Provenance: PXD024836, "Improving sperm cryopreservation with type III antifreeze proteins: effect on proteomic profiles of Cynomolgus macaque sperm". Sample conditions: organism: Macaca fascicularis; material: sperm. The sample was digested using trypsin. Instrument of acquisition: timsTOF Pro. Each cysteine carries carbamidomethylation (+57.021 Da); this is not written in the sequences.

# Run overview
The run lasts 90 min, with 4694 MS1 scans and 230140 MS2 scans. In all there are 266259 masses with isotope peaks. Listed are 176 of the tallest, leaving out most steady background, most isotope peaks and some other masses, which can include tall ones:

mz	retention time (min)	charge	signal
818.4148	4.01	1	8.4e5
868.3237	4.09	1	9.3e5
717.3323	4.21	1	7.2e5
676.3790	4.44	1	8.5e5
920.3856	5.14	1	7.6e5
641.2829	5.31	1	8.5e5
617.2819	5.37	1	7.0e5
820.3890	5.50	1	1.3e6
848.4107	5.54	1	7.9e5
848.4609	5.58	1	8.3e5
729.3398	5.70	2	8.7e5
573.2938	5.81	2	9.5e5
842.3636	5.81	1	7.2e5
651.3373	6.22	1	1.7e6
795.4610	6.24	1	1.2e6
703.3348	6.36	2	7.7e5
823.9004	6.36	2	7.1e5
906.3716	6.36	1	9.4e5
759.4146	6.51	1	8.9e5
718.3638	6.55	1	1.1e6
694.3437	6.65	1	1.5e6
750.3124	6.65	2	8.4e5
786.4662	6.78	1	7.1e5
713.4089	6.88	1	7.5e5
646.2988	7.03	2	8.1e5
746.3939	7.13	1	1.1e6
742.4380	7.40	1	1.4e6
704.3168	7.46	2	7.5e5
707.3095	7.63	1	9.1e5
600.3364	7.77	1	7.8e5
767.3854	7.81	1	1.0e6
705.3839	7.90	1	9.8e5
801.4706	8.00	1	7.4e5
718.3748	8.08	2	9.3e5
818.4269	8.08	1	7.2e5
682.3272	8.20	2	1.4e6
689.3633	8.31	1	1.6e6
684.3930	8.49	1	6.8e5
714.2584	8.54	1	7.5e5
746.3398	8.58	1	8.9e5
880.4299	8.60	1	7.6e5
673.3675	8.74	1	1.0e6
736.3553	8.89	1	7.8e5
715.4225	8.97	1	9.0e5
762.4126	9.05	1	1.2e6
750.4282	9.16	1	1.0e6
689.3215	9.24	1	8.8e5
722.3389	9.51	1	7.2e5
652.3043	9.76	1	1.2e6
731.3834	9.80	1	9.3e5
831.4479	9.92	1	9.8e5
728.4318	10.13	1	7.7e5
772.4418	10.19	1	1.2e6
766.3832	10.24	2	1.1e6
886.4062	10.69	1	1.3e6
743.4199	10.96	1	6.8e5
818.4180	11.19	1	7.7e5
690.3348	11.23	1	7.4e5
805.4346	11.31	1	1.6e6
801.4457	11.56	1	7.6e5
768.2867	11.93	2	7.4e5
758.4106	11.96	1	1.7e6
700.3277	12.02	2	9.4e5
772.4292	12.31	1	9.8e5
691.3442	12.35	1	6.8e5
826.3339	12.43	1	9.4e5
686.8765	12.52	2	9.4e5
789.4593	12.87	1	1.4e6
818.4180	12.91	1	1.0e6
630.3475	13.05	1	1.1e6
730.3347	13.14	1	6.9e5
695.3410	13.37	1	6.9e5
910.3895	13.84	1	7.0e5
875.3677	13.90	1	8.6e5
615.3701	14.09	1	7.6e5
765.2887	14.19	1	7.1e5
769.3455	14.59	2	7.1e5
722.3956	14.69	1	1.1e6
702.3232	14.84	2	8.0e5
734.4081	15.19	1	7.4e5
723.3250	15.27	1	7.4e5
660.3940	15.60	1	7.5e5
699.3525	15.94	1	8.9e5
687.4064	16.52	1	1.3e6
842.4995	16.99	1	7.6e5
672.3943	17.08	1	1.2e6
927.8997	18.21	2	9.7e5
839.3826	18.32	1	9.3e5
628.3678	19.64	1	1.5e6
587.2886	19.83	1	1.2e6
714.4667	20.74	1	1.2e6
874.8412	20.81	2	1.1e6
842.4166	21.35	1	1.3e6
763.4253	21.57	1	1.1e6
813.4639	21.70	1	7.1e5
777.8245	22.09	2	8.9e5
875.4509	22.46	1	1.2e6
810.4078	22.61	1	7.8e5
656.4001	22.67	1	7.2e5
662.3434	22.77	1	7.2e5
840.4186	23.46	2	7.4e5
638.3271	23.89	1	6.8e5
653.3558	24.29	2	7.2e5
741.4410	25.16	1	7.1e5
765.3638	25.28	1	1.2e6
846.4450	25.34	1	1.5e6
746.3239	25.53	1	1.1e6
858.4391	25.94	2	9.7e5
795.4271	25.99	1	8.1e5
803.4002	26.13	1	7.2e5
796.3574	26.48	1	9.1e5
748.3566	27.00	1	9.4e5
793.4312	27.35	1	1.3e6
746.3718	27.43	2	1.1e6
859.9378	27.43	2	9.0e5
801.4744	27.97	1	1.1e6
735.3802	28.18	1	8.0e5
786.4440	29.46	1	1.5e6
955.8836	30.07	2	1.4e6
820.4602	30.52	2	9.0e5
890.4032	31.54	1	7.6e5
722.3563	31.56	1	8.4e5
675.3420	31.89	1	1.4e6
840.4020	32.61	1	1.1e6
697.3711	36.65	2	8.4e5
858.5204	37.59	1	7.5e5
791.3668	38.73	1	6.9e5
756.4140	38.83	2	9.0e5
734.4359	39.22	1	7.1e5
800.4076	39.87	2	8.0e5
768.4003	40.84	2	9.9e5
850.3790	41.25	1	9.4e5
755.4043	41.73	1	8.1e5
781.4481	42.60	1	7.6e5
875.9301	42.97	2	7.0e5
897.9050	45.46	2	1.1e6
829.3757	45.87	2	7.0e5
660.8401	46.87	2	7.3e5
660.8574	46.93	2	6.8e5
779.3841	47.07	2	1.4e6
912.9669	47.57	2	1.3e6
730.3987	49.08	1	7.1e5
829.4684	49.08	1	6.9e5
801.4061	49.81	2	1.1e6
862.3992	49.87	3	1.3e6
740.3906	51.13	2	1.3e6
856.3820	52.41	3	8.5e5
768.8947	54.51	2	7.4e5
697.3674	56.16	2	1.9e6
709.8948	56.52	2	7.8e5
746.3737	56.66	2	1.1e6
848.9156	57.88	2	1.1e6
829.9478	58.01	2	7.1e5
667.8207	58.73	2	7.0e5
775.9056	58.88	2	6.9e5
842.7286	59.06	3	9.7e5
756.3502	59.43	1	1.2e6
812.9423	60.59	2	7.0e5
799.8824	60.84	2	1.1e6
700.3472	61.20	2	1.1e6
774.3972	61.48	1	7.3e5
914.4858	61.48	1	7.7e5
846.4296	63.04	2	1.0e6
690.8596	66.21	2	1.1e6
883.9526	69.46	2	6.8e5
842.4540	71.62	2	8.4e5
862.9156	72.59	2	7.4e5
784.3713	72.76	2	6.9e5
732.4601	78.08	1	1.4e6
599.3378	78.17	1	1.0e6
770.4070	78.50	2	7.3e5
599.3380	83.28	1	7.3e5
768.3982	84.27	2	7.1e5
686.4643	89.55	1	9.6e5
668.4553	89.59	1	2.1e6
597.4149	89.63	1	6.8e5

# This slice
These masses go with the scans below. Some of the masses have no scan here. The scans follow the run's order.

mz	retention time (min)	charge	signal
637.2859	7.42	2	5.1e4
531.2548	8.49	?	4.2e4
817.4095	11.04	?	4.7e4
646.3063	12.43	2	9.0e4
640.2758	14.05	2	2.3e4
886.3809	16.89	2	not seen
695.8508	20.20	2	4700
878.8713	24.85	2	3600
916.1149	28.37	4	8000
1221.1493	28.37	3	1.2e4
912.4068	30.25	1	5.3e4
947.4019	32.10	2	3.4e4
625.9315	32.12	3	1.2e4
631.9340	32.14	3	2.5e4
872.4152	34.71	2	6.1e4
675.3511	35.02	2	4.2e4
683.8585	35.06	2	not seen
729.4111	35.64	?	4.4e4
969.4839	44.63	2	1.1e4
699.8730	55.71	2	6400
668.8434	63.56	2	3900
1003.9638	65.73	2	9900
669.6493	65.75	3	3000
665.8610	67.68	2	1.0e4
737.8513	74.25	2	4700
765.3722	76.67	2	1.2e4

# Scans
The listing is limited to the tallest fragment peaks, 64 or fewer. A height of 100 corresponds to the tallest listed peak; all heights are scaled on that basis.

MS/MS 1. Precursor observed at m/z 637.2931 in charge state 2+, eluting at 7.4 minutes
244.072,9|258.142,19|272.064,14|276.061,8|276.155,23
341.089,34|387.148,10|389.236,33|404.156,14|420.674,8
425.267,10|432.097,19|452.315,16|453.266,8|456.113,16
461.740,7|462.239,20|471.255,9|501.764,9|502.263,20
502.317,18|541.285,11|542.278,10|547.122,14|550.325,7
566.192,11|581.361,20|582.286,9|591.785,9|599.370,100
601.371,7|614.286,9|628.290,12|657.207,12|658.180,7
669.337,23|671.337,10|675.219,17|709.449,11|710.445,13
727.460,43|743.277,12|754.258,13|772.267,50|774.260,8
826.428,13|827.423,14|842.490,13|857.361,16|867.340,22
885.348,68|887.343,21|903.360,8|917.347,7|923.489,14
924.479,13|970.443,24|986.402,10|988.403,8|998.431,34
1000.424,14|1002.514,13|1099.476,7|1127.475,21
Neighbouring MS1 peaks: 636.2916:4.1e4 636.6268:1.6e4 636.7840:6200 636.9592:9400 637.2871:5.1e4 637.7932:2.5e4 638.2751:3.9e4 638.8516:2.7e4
Peak labels: 244.072 a2; 258.142 y2-H2O; 272.064 b2; 276.061 CD internal; 276.155 y2; 389.236 y3; 404.156 CDK internal; 432.097 b3; 452.315 KPLL internal; 453.266 PLLE internal; 501.764 y8²⁺; 502.317 y4; 547.122 b4; 581.361 y5-H2O; 599.370 y5; 628.290 precursor-H2O²⁺; 657.207 b5-H2O; 658.180 b5-NH3; 675.219 b5; 709.449 y6-H2O; 710.445 y6-NH3; 727.460 y6; 754.258 b6-H2O; 772.267 b6; 842.490 y7; 857.361 a7; 867.340 b7-H2O; 885.348 b7; 970.443 a8; 998.431 b8; 1002.514 y8; 1099.476 a9; 1127.475 b9
Best candidate: [-18.0106]-ECCDKPLLEK
Chance of being right: 0.90

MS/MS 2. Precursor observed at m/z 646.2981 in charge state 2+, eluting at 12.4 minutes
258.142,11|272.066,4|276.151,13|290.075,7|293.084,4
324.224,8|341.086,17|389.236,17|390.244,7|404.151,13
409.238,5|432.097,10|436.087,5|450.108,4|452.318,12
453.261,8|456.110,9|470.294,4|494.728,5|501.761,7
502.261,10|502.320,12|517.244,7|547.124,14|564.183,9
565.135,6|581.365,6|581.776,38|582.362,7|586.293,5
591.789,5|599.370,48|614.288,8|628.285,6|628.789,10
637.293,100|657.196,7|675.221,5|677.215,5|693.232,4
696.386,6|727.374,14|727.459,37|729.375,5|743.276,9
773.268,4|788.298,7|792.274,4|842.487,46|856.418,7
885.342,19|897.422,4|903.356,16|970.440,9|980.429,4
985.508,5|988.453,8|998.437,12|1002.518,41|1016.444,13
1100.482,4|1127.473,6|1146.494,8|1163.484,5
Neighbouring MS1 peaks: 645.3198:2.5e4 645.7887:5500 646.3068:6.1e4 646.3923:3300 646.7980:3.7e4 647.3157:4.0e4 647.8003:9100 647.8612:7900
Relative to scan 1, the neutral mass is about 18.01 Da heavier. The peaks in common include that scan's y2, y3, y4, y5, y6, y7, y8 and y8²⁺. Shifted by that mass: scan 1's b2 to 290.075, b3 to 450.108, b4 to 565.135, b5 to 693.232, b7 to 903.356.
Peak labels: 258.142 y2-H2O; 272.066 b2-H2O; 276.151 y2; 290.075 b2; 324.224 PLL internal; 389.236 y3; 432.097 b3-H2O; 450.108 b3; 452.318 KPLL internal; 501.761 y8²⁺; 502.320 y4; 547.124 b4-H2O; 564.183 CCDK internal; 565.135 b4; 581.365 y5-H2O; 581.776 y9²⁺; 599.370 y5; 637.293 precursor-H2O²⁺; 675.221 b5-H2O; 693.232 b5; 727.459 y6; 842.487 y7; 885.342 b7-H2O; 903.356 b7; 985.508 y8-NH3; 988.453 a8; 998.437 b8-H2O; 1002.518 y8; 1016.444 b8; 1127.473 b9-H2O
Best candidate: ECCDKPLLEK
Chance of being right: 0.99

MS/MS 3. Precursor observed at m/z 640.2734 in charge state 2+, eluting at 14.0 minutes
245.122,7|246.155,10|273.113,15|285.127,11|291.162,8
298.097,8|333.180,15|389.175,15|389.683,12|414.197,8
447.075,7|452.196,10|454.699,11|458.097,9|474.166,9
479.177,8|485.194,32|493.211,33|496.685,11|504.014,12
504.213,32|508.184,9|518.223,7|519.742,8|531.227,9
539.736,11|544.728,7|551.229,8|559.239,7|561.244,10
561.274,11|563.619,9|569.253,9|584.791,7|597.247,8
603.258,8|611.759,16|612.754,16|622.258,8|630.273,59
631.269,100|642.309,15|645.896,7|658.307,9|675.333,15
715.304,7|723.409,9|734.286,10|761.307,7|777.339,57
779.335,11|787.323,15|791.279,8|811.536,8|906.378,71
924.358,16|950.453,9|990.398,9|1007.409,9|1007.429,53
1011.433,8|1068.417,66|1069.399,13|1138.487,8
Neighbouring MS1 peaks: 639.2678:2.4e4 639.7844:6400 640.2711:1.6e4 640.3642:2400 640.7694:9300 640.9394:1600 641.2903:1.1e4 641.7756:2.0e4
Peak labels: 245.122 a4; 246.155 y2; 273.113 b4; 333.180 y3; 389.175 y6²⁺; 485.194 b6-H2O; 493.211 y4; 504.213 y8²⁺; 531.227 y9-NH3²⁺; 539.736 y9²⁺; 559.239 y10-H2O²⁺; 603.258 y11-NH3²⁺; 611.759 y11²⁺; 630.273 y5; 631.269 precursor-H2O²⁺; 777.339 y6; 787.323 b8; 906.378 y7; 990.398 y8-NH3; 1007.429 y8
Best candidate: GSGATEFHCSAR
Chance of being right: 0.99

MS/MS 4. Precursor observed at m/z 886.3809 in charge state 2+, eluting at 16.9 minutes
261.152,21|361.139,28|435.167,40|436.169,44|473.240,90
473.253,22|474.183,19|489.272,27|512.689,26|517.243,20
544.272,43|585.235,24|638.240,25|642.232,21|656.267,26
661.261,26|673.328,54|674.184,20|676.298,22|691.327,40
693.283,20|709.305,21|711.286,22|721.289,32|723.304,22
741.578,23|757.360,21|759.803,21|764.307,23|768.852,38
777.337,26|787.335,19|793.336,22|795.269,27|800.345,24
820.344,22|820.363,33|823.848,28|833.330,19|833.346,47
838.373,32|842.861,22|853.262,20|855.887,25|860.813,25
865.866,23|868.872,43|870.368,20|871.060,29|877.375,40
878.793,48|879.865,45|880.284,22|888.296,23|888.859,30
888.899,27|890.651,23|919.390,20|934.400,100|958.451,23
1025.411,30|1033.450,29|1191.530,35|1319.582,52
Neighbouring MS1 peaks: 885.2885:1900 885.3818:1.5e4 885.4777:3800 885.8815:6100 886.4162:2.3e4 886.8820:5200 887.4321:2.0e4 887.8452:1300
Peak labels: 435.167 b4-H2O; 473.253 y4; 517.243 y9²⁺; 673.328 y6; 721.289 b7-H2O; 768.852 y14-NH3²⁺; 820.363 b8-H2O; 833.346 y7; 838.373 b8; 877.375 precursor-H2O²⁺; 934.400 y8; 1191.530 y11; 1319.582 y12
Best candidate: M[+15.9949]ASFQGTVTCEAPNSR
Chance of being right: 0.90

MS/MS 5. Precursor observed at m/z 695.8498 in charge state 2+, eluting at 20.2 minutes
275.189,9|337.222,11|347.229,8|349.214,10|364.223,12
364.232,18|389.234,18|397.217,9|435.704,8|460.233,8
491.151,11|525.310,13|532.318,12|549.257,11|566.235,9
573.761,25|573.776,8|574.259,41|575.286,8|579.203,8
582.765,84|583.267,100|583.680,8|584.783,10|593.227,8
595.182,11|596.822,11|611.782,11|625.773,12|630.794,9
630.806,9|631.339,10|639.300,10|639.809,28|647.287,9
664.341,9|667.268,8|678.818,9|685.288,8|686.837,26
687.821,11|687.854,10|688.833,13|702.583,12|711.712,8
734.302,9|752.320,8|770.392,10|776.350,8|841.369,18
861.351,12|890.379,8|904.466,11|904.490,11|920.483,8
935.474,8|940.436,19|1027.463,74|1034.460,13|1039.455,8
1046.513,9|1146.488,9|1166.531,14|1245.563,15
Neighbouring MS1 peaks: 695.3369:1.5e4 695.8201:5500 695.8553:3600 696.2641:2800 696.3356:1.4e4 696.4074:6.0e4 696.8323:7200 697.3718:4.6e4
Peak labels: 364.232 b3; 389.234 y3; 532.318 b5-H2O; 549.257 y4; 573.761 y9-H2O²⁺; 574.259 y9-NH3²⁺; 582.765 y9²⁺; 583.267 y9²⁺ M+1; 630.794 y10-NH3²⁺; 639.300 y10²⁺; 686.837 precursor-H2O²⁺; 841.369 y6; 940.436 y7; 1027.463 y8
Best candidate: ILHSVYECIEK
Chance of being right: 0.99

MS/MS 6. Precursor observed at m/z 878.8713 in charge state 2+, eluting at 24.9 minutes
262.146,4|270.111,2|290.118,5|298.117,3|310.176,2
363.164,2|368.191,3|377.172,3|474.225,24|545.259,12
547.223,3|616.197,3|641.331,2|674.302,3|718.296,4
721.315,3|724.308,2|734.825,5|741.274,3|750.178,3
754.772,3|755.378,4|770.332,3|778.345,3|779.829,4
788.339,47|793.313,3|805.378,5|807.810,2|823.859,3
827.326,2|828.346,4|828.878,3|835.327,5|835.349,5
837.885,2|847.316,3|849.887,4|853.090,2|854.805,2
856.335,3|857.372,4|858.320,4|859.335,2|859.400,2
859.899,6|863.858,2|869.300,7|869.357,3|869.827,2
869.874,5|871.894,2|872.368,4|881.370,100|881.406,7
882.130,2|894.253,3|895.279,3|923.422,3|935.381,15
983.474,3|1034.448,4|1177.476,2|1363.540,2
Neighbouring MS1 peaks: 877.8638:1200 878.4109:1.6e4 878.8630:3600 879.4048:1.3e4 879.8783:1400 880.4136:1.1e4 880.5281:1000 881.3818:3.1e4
Peak labels: 262.146 y2; 290.118 b3; 363.164 SFQ internal; 377.172 y3; 474.225 y4; 545.259 y5; 547.223 b5-H2O; 674.302 y6; 869.874 precursor-H2O²⁺; 923.422 b9; 935.381 y8; 1034.448 y9; 1363.540 b13-NH3
Best candidate: MASFQGTVTCEAPN[+0.9840]SR
Chance of being right: 0.98

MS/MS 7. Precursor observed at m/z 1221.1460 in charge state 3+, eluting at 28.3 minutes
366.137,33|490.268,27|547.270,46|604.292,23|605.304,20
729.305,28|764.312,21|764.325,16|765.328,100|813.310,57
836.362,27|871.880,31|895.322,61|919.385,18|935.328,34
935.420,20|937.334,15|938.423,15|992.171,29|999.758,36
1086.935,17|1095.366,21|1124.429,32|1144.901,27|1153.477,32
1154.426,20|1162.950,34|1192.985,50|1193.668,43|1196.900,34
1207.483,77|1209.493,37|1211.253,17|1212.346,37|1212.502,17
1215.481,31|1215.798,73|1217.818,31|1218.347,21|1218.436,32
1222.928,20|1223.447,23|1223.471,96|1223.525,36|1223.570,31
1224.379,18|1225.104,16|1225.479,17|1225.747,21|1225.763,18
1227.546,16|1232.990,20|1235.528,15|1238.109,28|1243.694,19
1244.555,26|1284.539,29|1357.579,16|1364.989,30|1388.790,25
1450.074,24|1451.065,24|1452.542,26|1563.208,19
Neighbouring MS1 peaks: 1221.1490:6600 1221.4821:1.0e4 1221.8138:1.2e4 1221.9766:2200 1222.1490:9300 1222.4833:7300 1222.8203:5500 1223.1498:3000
Peak labels: 490.268 y5; 547.270 y6; 604.292 y7; 764.325 y8; 813.310 b15²⁺; 836.362 y15²⁺; 871.880 y16²⁺; 935.328 b8; 935.420 y9; 1095.366 b9; 1144.901 b21-H2O²⁺; 1215.481 precursor-NH3³⁺; 1227.546 y11; 1235.528 y23²⁺
Best candidate: GKDTCEEDCPGSTMGYMAQSTQYEK[+43.0058]CGGGQSAK
Chance of being right: 0.30
Other candidates: GKDTCEEDCPGSTMGYMAQSTQYEKCGGGQSAK[+43.0058] (0.05)

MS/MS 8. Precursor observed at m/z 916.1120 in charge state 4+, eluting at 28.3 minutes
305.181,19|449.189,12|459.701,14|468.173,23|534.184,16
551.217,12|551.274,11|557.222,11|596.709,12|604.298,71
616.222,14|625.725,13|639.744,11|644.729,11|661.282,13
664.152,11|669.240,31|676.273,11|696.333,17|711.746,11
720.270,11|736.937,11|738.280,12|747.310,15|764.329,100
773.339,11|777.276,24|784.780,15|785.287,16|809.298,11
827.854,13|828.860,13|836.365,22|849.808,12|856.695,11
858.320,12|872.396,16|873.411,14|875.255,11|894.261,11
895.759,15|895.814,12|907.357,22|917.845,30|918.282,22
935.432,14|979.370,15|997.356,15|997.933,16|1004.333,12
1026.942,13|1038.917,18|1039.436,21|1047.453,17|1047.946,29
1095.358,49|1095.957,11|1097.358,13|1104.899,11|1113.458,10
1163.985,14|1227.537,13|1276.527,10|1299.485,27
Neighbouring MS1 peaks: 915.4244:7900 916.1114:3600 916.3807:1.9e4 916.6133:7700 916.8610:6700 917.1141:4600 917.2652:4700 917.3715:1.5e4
Peak labels: 305.181 y3; 459.701 y9-NH3²⁺; 468.173 b8²⁺; 596.709 b10²⁺; 604.298 y7; 616.222 b11-H2O²⁺; 747.310 y8-NH3; 764.329 y8; 784.780 b14²⁺; 785.287 b14²⁺ M+1; 827.854 y15-NH3²⁺; 836.365 y15²⁺; 935.432 y9; 1038.917 y19-NH3²⁺; 1047.453 y19²⁺; 1047.946 y19²⁺ M+1; 1095.358 b9; 1227.537 y11; 1299.485 b23²⁺
Best candidate: GKDTCEEDCPGSTMGYMAQSTQYEK[+43.0058]CGGGQSAK
Chance of being right: 0.40

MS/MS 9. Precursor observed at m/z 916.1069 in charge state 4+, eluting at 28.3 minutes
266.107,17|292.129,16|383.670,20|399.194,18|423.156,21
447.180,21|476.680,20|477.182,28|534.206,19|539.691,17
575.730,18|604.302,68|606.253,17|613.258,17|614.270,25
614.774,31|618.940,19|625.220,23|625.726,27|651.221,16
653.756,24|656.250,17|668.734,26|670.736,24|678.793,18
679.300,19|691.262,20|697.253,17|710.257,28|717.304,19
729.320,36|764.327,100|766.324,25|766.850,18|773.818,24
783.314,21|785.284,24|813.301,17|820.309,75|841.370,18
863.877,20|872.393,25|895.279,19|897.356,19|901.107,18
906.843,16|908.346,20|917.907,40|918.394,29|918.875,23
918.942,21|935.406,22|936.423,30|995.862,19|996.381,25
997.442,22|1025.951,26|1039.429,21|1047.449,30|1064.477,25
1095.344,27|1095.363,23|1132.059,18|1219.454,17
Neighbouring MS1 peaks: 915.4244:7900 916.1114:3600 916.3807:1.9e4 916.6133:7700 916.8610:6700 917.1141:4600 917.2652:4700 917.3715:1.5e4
Peak labels: 604.302 y7; 614.270 y11²⁺; 614.774 y11²⁺ M+1; 625.220 b11²⁺; 625.726 b11²⁺ M+1; 668.734 b12²⁺; 691.262 b6; 710.257 b13-H2O²⁺; 764.327 y8; 813.301 b15²⁺; 820.309 b7; 918.394 y9-NH3; 995.862 b18²⁺; 1047.449 y19²⁺; 1064.477 y10; 1095.363 b9
Best candidate: GKDTCEEDCPGSTMGYMAQSTQYEK[+43.0058]CGGGQSAK
Chance of being right: 0.40

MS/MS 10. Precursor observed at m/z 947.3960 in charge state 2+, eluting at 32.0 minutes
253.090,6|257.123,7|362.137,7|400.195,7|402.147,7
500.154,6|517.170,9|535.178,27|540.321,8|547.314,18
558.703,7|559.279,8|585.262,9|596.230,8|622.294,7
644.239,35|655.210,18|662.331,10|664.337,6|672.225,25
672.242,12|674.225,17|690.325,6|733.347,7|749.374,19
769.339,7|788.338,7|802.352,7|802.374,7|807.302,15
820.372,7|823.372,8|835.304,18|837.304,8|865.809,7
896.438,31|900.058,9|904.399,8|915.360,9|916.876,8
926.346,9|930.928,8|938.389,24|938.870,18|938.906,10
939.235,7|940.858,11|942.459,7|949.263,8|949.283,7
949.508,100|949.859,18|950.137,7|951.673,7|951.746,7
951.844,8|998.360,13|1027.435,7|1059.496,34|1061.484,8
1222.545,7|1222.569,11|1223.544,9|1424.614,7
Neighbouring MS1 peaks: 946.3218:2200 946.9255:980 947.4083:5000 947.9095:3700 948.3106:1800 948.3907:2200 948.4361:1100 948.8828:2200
Peak labels: 402.147 b4-H2O; 517.170 b5-H2O; 535.178 b5; 547.314 y5; 644.239 a6; 662.331 y6; 672.242 b6; 749.374 y7; 788.338 y13²⁺; 807.302 a7; 835.304 b7; 896.438 y8; 938.389 precursor-H2O²⁺; 938.870 precursor-NH3²⁺; 998.360 b8; 1059.496 y9; 1222.569 y10
Best candidate: SCATDHYYFSDLTTGR
Chance of being right: 0.90

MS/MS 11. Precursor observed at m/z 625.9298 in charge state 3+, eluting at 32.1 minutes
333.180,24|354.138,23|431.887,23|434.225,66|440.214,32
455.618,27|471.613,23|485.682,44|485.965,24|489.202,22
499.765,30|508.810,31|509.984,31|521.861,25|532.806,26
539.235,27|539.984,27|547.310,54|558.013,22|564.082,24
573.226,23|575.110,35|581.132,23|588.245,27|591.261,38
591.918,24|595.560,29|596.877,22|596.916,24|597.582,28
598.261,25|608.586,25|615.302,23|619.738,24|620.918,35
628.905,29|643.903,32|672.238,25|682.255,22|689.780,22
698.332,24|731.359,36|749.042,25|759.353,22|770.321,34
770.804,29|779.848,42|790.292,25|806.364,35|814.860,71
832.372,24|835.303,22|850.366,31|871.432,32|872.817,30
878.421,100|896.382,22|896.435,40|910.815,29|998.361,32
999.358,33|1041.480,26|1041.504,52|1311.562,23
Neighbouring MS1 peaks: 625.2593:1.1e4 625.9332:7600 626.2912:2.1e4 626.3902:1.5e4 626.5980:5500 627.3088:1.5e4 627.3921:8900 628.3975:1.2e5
Peak labels: 333.180 y3; 354.138 TDH internal; 434.225 y4; 547.310 y5; 573.226 b9²⁺; 672.238 b6; 731.359 y7; 806.364 y14-NH3²⁺; 814.860 y14²⁺; 835.303 b7; 878.421 y8; 998.361 b8; 999.358 b8 M+1; 1041.504 y9
Best candidate: SCATDHYYFS[-18.0106]DLTTGR
Chance of being right: 0.20
Other candidates: SCATDHYYFSD[-18.0106]LTTGR (0.20)

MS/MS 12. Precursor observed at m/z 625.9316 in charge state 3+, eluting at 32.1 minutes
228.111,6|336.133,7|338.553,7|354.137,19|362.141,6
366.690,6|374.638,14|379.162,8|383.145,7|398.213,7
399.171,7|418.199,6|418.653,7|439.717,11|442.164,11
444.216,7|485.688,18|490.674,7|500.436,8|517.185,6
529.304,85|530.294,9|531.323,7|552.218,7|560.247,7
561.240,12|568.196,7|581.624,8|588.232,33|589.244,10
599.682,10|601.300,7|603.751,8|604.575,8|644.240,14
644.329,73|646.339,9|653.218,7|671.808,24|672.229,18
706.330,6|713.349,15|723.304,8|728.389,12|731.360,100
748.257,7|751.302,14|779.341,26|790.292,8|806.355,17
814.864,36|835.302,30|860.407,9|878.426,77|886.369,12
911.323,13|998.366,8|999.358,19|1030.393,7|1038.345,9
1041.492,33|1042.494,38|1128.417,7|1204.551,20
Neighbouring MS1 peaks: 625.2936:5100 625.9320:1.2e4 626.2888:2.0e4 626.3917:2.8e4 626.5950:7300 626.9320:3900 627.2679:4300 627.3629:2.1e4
Peak labels: 354.137 TDH internal; 398.213 y4-H2O; 439.717 y8²⁺; 490.674 b8-H2O²⁺; 529.304 y5; 644.240 a6; 644.329 y6; 672.229 b6; 713.349 y7-H2O; 731.360 y7; 779.341 y13²⁺; 806.355 y14-NH3²⁺; 814.864 y14²⁺; 835.302 b7; 860.407 y8-H2O; 878.426 y8; 886.369 y15-NH3²⁺; 998.366 b8; 1041.492 y9; 1042.494 y9 M+1; 1204.551 y10
Best candidate: SCATDHYYFSDLTT[-18.0106]GR
Chance of being right: 0.50
Other candidates: SCATDHYYFSDLT[-18.0106]TGR (0.40)

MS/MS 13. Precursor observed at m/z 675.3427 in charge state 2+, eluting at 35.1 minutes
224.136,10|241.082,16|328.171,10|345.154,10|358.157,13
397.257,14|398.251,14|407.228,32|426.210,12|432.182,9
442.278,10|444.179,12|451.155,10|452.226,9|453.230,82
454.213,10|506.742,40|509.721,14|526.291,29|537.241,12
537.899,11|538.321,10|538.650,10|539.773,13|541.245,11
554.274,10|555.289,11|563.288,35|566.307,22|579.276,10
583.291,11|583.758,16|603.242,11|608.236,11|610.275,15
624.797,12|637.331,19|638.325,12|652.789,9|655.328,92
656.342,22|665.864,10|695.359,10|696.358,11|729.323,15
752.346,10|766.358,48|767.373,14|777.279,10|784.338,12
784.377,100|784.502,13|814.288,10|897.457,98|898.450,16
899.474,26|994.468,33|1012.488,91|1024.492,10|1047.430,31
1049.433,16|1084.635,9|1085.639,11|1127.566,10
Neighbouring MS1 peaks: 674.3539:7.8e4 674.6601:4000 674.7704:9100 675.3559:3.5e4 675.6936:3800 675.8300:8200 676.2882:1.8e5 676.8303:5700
Peak labels: 328.171 y5²⁺; 358.157 DLE internal; 397.257 y3; 453.230 b4; 506.742 y8²⁺; 526.291 y4; 538.321 a5; 554.274 y9-H2O²⁺; 563.288 y9²⁺; 566.307 b5; 637.331 y5-H2O; 655.328 y5; 695.359 b6; 766.358 y6-H2O; 784.377 y6; 897.457 y7; 994.468 y8-H2O; 1012.488 y8
Best candidate: [-17.0265]-QILDLEEEIHK
Chance of being right: 0.99

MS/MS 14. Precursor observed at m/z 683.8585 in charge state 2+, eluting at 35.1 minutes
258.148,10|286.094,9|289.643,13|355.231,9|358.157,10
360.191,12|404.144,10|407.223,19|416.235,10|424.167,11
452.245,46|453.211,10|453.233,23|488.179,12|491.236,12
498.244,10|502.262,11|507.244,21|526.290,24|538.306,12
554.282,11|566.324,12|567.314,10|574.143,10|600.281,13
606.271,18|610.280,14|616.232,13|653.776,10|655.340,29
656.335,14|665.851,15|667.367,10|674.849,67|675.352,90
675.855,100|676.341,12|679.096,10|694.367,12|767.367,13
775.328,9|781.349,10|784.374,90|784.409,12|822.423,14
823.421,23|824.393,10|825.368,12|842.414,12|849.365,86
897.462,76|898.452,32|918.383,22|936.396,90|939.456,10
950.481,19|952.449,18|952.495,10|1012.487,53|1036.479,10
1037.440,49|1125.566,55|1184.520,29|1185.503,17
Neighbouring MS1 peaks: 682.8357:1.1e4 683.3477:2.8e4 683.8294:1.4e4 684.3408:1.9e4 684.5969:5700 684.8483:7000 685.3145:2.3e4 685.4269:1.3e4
Against scan 13, the neutral mass is about 17.03 Da heavier. Shared peaks include that scan's y4, y5, y6, y7 and y8.
Peak labels: 355.231 b3; 358.157 DLE internal; 452.245 b4-H2O; 453.233 b4-NH3; 498.244 y8-NH3²⁺; 526.290 y4; 554.282 y9-H2O²⁺; 566.324 b5-NH3; 655.340 y5; 674.849 precursor-H2O²⁺; 675.352 precursor-NH3²⁺; 675.855 precursor-NH3²⁺ M+1; 694.367 b6-H2O; 767.367 y6-NH3; 784.374 y6; 823.421 b7-H2O; 824.393 b7-NH3; 897.462 y7; 952.449 b8-H2O; 1012.487 y8; 1125.566 y9
Best candidate: QILDLEEEIHK
Chance of being right: 0.99

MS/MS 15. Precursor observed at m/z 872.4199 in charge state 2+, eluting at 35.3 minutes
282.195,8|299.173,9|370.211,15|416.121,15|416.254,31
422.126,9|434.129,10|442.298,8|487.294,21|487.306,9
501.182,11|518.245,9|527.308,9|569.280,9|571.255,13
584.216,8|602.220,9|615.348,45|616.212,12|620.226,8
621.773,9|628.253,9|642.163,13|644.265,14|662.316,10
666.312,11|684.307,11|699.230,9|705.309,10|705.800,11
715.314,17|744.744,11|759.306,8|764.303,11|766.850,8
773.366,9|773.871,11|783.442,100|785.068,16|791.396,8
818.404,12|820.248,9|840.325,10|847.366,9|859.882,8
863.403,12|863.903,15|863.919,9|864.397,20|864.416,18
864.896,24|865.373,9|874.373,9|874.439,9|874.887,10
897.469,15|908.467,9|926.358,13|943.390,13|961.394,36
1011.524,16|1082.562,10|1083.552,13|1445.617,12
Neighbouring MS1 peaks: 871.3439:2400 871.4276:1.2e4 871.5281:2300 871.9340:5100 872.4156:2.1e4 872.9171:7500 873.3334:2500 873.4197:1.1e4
Peak labels: 416.254 y3; 434.129 DCSA internal; 487.294 y4; 615.348 y5; 644.265 b6-H2O; 783.442 y7; 863.403 precursor-H2O²⁺; 863.903 precursor-NH3²⁺; 864.397 precursor-NH3²⁺ M+1; 864.896 precursor-NH3²⁺ M+2; 897.469 y8; 943.390 b9-H2O; 961.394 b9; 1011.524 y9; 1082.562 y10
Best candidate: LSVDCSANNPAQAQLR
Chance of being right: 0.90

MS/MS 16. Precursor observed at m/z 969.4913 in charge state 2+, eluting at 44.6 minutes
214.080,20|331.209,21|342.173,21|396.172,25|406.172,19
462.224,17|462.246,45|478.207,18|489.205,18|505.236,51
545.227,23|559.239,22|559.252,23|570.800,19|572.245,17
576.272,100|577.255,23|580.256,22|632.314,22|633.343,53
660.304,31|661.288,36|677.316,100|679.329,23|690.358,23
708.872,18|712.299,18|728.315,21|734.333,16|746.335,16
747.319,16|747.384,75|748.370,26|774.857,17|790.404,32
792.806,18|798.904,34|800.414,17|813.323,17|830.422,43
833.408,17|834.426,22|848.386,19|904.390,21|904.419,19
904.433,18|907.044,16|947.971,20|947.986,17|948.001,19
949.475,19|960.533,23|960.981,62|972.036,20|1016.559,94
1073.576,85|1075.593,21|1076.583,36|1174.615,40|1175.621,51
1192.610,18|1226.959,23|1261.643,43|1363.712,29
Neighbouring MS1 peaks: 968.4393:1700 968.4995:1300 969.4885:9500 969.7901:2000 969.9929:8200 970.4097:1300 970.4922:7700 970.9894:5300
Peak labels: 331.209 y3; 342.173 b4; 462.246 y4; 505.236 b5; 559.252 b6-NH3; 576.272 b6; 633.343 y5; 677.316 b7; 746.335 b8-H2O; 747.319 b8-NH3; 747.384 y6; 798.904 y15²⁺; 834.426 y16²⁺; 904.419 b10-H2O; 960.981 precursor-NH3²⁺; 1016.559 y9; 1073.576 y10; 1174.615 y11; 1175.621 y11 M+1; 1261.643 y12
Best candidate: GNVAYATSTGGIVNK[+43.0058]MVGR
Chance of being right: 0.90

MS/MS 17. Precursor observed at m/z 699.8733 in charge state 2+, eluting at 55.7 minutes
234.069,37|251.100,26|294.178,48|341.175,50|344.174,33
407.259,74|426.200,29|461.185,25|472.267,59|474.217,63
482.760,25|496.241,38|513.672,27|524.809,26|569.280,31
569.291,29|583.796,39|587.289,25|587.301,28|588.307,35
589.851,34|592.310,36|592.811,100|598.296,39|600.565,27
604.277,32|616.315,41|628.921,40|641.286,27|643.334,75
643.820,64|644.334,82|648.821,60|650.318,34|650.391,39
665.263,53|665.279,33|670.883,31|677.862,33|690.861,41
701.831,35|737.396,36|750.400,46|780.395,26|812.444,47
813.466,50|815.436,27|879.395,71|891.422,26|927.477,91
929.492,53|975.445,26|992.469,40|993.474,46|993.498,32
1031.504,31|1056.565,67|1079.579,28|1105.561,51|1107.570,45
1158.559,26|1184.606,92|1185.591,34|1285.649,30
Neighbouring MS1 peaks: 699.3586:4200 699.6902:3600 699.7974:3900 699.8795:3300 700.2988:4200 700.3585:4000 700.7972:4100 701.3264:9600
Peak labels: 294.178 y2; 344.174 b3; 407.259 y3; 472.267 b4; 474.217 TEKD internal; 569.291 b5-H2O; 583.796 y9-H2O²⁺; 587.301 b5; 592.811 y9²⁺; 643.334 y10²⁺; 690.861 precursor-H2O²⁺; 812.444 y6; 879.395 b7; 927.477 y7; 975.445 b8-NH3; 992.469 b8; 993.474 b8 M+1; 1105.561 b9; 1184.606 y9; 1285.649 y10
Best candidate: LTEKDYEILFK
Chance of being right: 0.99

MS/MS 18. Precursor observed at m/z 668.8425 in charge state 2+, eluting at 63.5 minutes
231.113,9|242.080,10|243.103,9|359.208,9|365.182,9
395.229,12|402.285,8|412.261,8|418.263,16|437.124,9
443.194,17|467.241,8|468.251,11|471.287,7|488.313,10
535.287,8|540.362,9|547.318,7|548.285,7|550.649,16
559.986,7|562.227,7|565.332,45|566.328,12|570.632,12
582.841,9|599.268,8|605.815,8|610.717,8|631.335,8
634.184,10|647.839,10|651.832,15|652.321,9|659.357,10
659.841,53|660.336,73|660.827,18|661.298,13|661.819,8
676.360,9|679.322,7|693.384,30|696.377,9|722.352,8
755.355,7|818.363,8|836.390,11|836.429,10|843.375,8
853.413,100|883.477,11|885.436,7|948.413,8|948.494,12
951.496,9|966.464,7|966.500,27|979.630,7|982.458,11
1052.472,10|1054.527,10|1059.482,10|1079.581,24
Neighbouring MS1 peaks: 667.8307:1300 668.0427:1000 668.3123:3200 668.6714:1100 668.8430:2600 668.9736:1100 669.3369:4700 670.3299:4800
Peak labels: 418.263 y4; 467.241 b4-NH3; 547.318 y5-H2O; 565.332 y5; 659.841 precursor-H2O²⁺; 660.336 precursor-NH3²⁺; 676.360 y6-NH3; 693.384 y6; 836.390 y7-NH3; 853.413 y7; 948.494 y8-H2O; 966.500 y8; 1059.482 b9-H2O; 1079.581 y9
Best candidate: QELLCQFGTLK
Chance of being right: 0.99

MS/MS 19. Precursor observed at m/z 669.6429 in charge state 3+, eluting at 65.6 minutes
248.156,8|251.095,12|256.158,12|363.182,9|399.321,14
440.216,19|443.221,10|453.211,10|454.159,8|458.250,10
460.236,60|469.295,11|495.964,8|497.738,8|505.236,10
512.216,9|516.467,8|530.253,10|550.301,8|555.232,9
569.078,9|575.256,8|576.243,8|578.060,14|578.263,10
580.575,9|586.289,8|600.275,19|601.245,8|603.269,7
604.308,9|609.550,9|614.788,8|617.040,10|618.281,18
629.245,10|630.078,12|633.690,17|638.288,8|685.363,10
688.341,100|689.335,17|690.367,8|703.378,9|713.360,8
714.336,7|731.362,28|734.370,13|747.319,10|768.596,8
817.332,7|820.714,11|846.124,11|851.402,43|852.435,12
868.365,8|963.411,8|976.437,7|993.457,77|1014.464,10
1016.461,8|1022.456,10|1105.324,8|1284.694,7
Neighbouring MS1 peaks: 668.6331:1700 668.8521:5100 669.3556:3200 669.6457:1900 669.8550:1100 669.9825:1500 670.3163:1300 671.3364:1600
Peak labels: 248.156 y2; 363.182 y3; 460.236 y4; 575.256 y5; 600.275 b6-H2O; 601.245 b6-NH3; 618.281 b6; 688.341 y6; 713.360 b7-H2O; 714.336 b7-NH3; 731.362 b7; 851.402 y7; 976.437 b9-NH3; 993.457 b9; 1014.464 y8
Best candidate: FPSQGTIFDYYIDPDTK
Chance of being right: 0.99

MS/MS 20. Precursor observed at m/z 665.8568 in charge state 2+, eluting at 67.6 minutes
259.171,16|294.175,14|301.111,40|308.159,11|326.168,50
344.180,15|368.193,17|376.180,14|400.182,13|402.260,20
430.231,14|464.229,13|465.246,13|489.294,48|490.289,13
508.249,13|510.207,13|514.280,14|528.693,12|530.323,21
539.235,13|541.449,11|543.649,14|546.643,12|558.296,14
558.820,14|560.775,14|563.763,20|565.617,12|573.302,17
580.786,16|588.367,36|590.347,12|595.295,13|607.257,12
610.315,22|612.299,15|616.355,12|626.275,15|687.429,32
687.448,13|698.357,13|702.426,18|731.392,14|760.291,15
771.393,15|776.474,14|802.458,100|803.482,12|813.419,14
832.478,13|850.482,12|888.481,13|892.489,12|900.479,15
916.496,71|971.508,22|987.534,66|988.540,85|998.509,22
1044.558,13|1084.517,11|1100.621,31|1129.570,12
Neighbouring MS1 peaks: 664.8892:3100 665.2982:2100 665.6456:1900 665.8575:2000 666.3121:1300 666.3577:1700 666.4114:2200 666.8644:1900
Peak labels: 301.111 AND internal; 326.168 b3-H2O; 344.180 b3; 402.260 y4; 489.294 y5; 588.367 y6; 626.275 b6-H2O; 687.448 y7; 802.458 y8; 916.496 y9; 987.534 y10; 1100.621 y11
Best candidate: ETIANDVVSLAAK
Chance of being right: 0.99

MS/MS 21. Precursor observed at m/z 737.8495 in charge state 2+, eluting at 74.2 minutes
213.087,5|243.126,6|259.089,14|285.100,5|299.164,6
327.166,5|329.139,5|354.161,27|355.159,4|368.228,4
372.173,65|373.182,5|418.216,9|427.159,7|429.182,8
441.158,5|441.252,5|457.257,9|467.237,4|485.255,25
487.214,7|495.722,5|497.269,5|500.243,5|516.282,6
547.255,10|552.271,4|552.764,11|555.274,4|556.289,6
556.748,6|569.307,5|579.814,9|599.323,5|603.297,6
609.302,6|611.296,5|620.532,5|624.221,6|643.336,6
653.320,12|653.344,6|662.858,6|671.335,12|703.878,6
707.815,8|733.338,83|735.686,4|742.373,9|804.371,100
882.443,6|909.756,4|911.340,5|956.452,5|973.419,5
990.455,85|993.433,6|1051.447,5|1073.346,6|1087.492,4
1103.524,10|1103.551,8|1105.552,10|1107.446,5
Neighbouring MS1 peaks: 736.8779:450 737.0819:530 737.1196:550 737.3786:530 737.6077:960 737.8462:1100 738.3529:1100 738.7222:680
Peak labels: 259.089 b2; 354.161 b3-H2O; 372.173 b3; 418.216 y3; 467.237 b4-H2O; 485.255 b4; 487.214 y7-NH3²⁺; 495.722 y7²⁺; 547.255 y4; 552.271 y8²⁺; 643.336 a5; 653.320 b5-H2O; 671.335 b5; 733.338 y5; 742.373 b6; 804.371 y6; 973.419 y7-NH3; 990.455 y7; 1103.551 y8
Best candidate: EELLWAWEGWR
Chance of being right: 0.99

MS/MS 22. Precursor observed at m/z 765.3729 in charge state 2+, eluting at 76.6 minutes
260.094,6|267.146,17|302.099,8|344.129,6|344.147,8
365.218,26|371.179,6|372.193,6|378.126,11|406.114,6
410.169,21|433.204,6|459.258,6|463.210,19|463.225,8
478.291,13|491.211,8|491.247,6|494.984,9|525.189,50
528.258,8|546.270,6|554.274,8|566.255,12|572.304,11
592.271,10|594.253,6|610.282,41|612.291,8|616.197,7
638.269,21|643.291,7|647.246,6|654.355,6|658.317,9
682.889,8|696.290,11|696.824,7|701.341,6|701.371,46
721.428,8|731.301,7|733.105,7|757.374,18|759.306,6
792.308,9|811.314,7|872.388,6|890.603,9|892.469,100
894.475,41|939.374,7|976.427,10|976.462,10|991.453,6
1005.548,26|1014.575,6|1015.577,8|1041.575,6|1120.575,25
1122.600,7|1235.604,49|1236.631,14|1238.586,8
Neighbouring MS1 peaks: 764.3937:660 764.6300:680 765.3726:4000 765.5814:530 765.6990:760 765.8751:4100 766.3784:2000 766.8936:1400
Peak labels: 267.146 a2; 365.218 y3; 378.126 FDD internal; 410.169 b3; 478.291 y4; 491.211 FDDL internal; 525.189 b4; 610.282 a5; 638.269 b5; 792.308 b7-H2O; 892.469 y8; 939.374 b8; 1005.548 y9; 1120.575 y10; 1235.604 y11
Best candidate: FFDDLGDELLFAK
Chance of being right: 0.99

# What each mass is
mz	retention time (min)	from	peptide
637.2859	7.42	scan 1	[-18.0106]-ECCDKPLLEK
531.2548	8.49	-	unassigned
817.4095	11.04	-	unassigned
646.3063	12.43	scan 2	ECCDKPLLEK
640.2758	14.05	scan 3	GSGATEFHCSAR
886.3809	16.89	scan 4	M[+15.9949]ASFQGTVTCEAPNSR
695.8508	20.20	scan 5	ILHSVYECIEK
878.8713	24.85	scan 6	MASFQGTVTCEAPN[+0.9840]SR
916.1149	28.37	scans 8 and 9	GKDTCEEDCPGSTMGYMAQSTQYEK[+43.0058]CGGGQSAK (only a guess)
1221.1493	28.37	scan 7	GKDTCEEDCPGSTMGYMAQSTQYEK[+43.0058]CGGGQSAK (only a guess)
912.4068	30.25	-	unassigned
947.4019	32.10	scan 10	SCATDHYYFSDLTTGR
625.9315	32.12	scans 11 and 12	SCATDHYYFSDLTT[-18.0106]GR (site uncertain)
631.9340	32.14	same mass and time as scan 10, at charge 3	SCATDHYYFSDLTTGR
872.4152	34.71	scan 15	LSVDCSANNPAQAQLR
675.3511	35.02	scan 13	[-17.0265]-QILDLEEEIHK
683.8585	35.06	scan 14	QILDLEEEIHK
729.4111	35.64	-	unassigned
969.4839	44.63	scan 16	GNVAYATSTGGIVNK[+43.0058]MVGR
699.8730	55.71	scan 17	LTEKDYEILFK
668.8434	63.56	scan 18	QELLCQFGTLK
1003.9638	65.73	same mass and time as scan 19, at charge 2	FPSQGTIFDYYIDPDTK
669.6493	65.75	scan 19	FPSQGTIFDYYIDPDTK
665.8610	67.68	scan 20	ETIANDVVSLAAK
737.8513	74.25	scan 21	EELLWAWEGWR
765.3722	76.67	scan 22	FFDDLGDELLFAK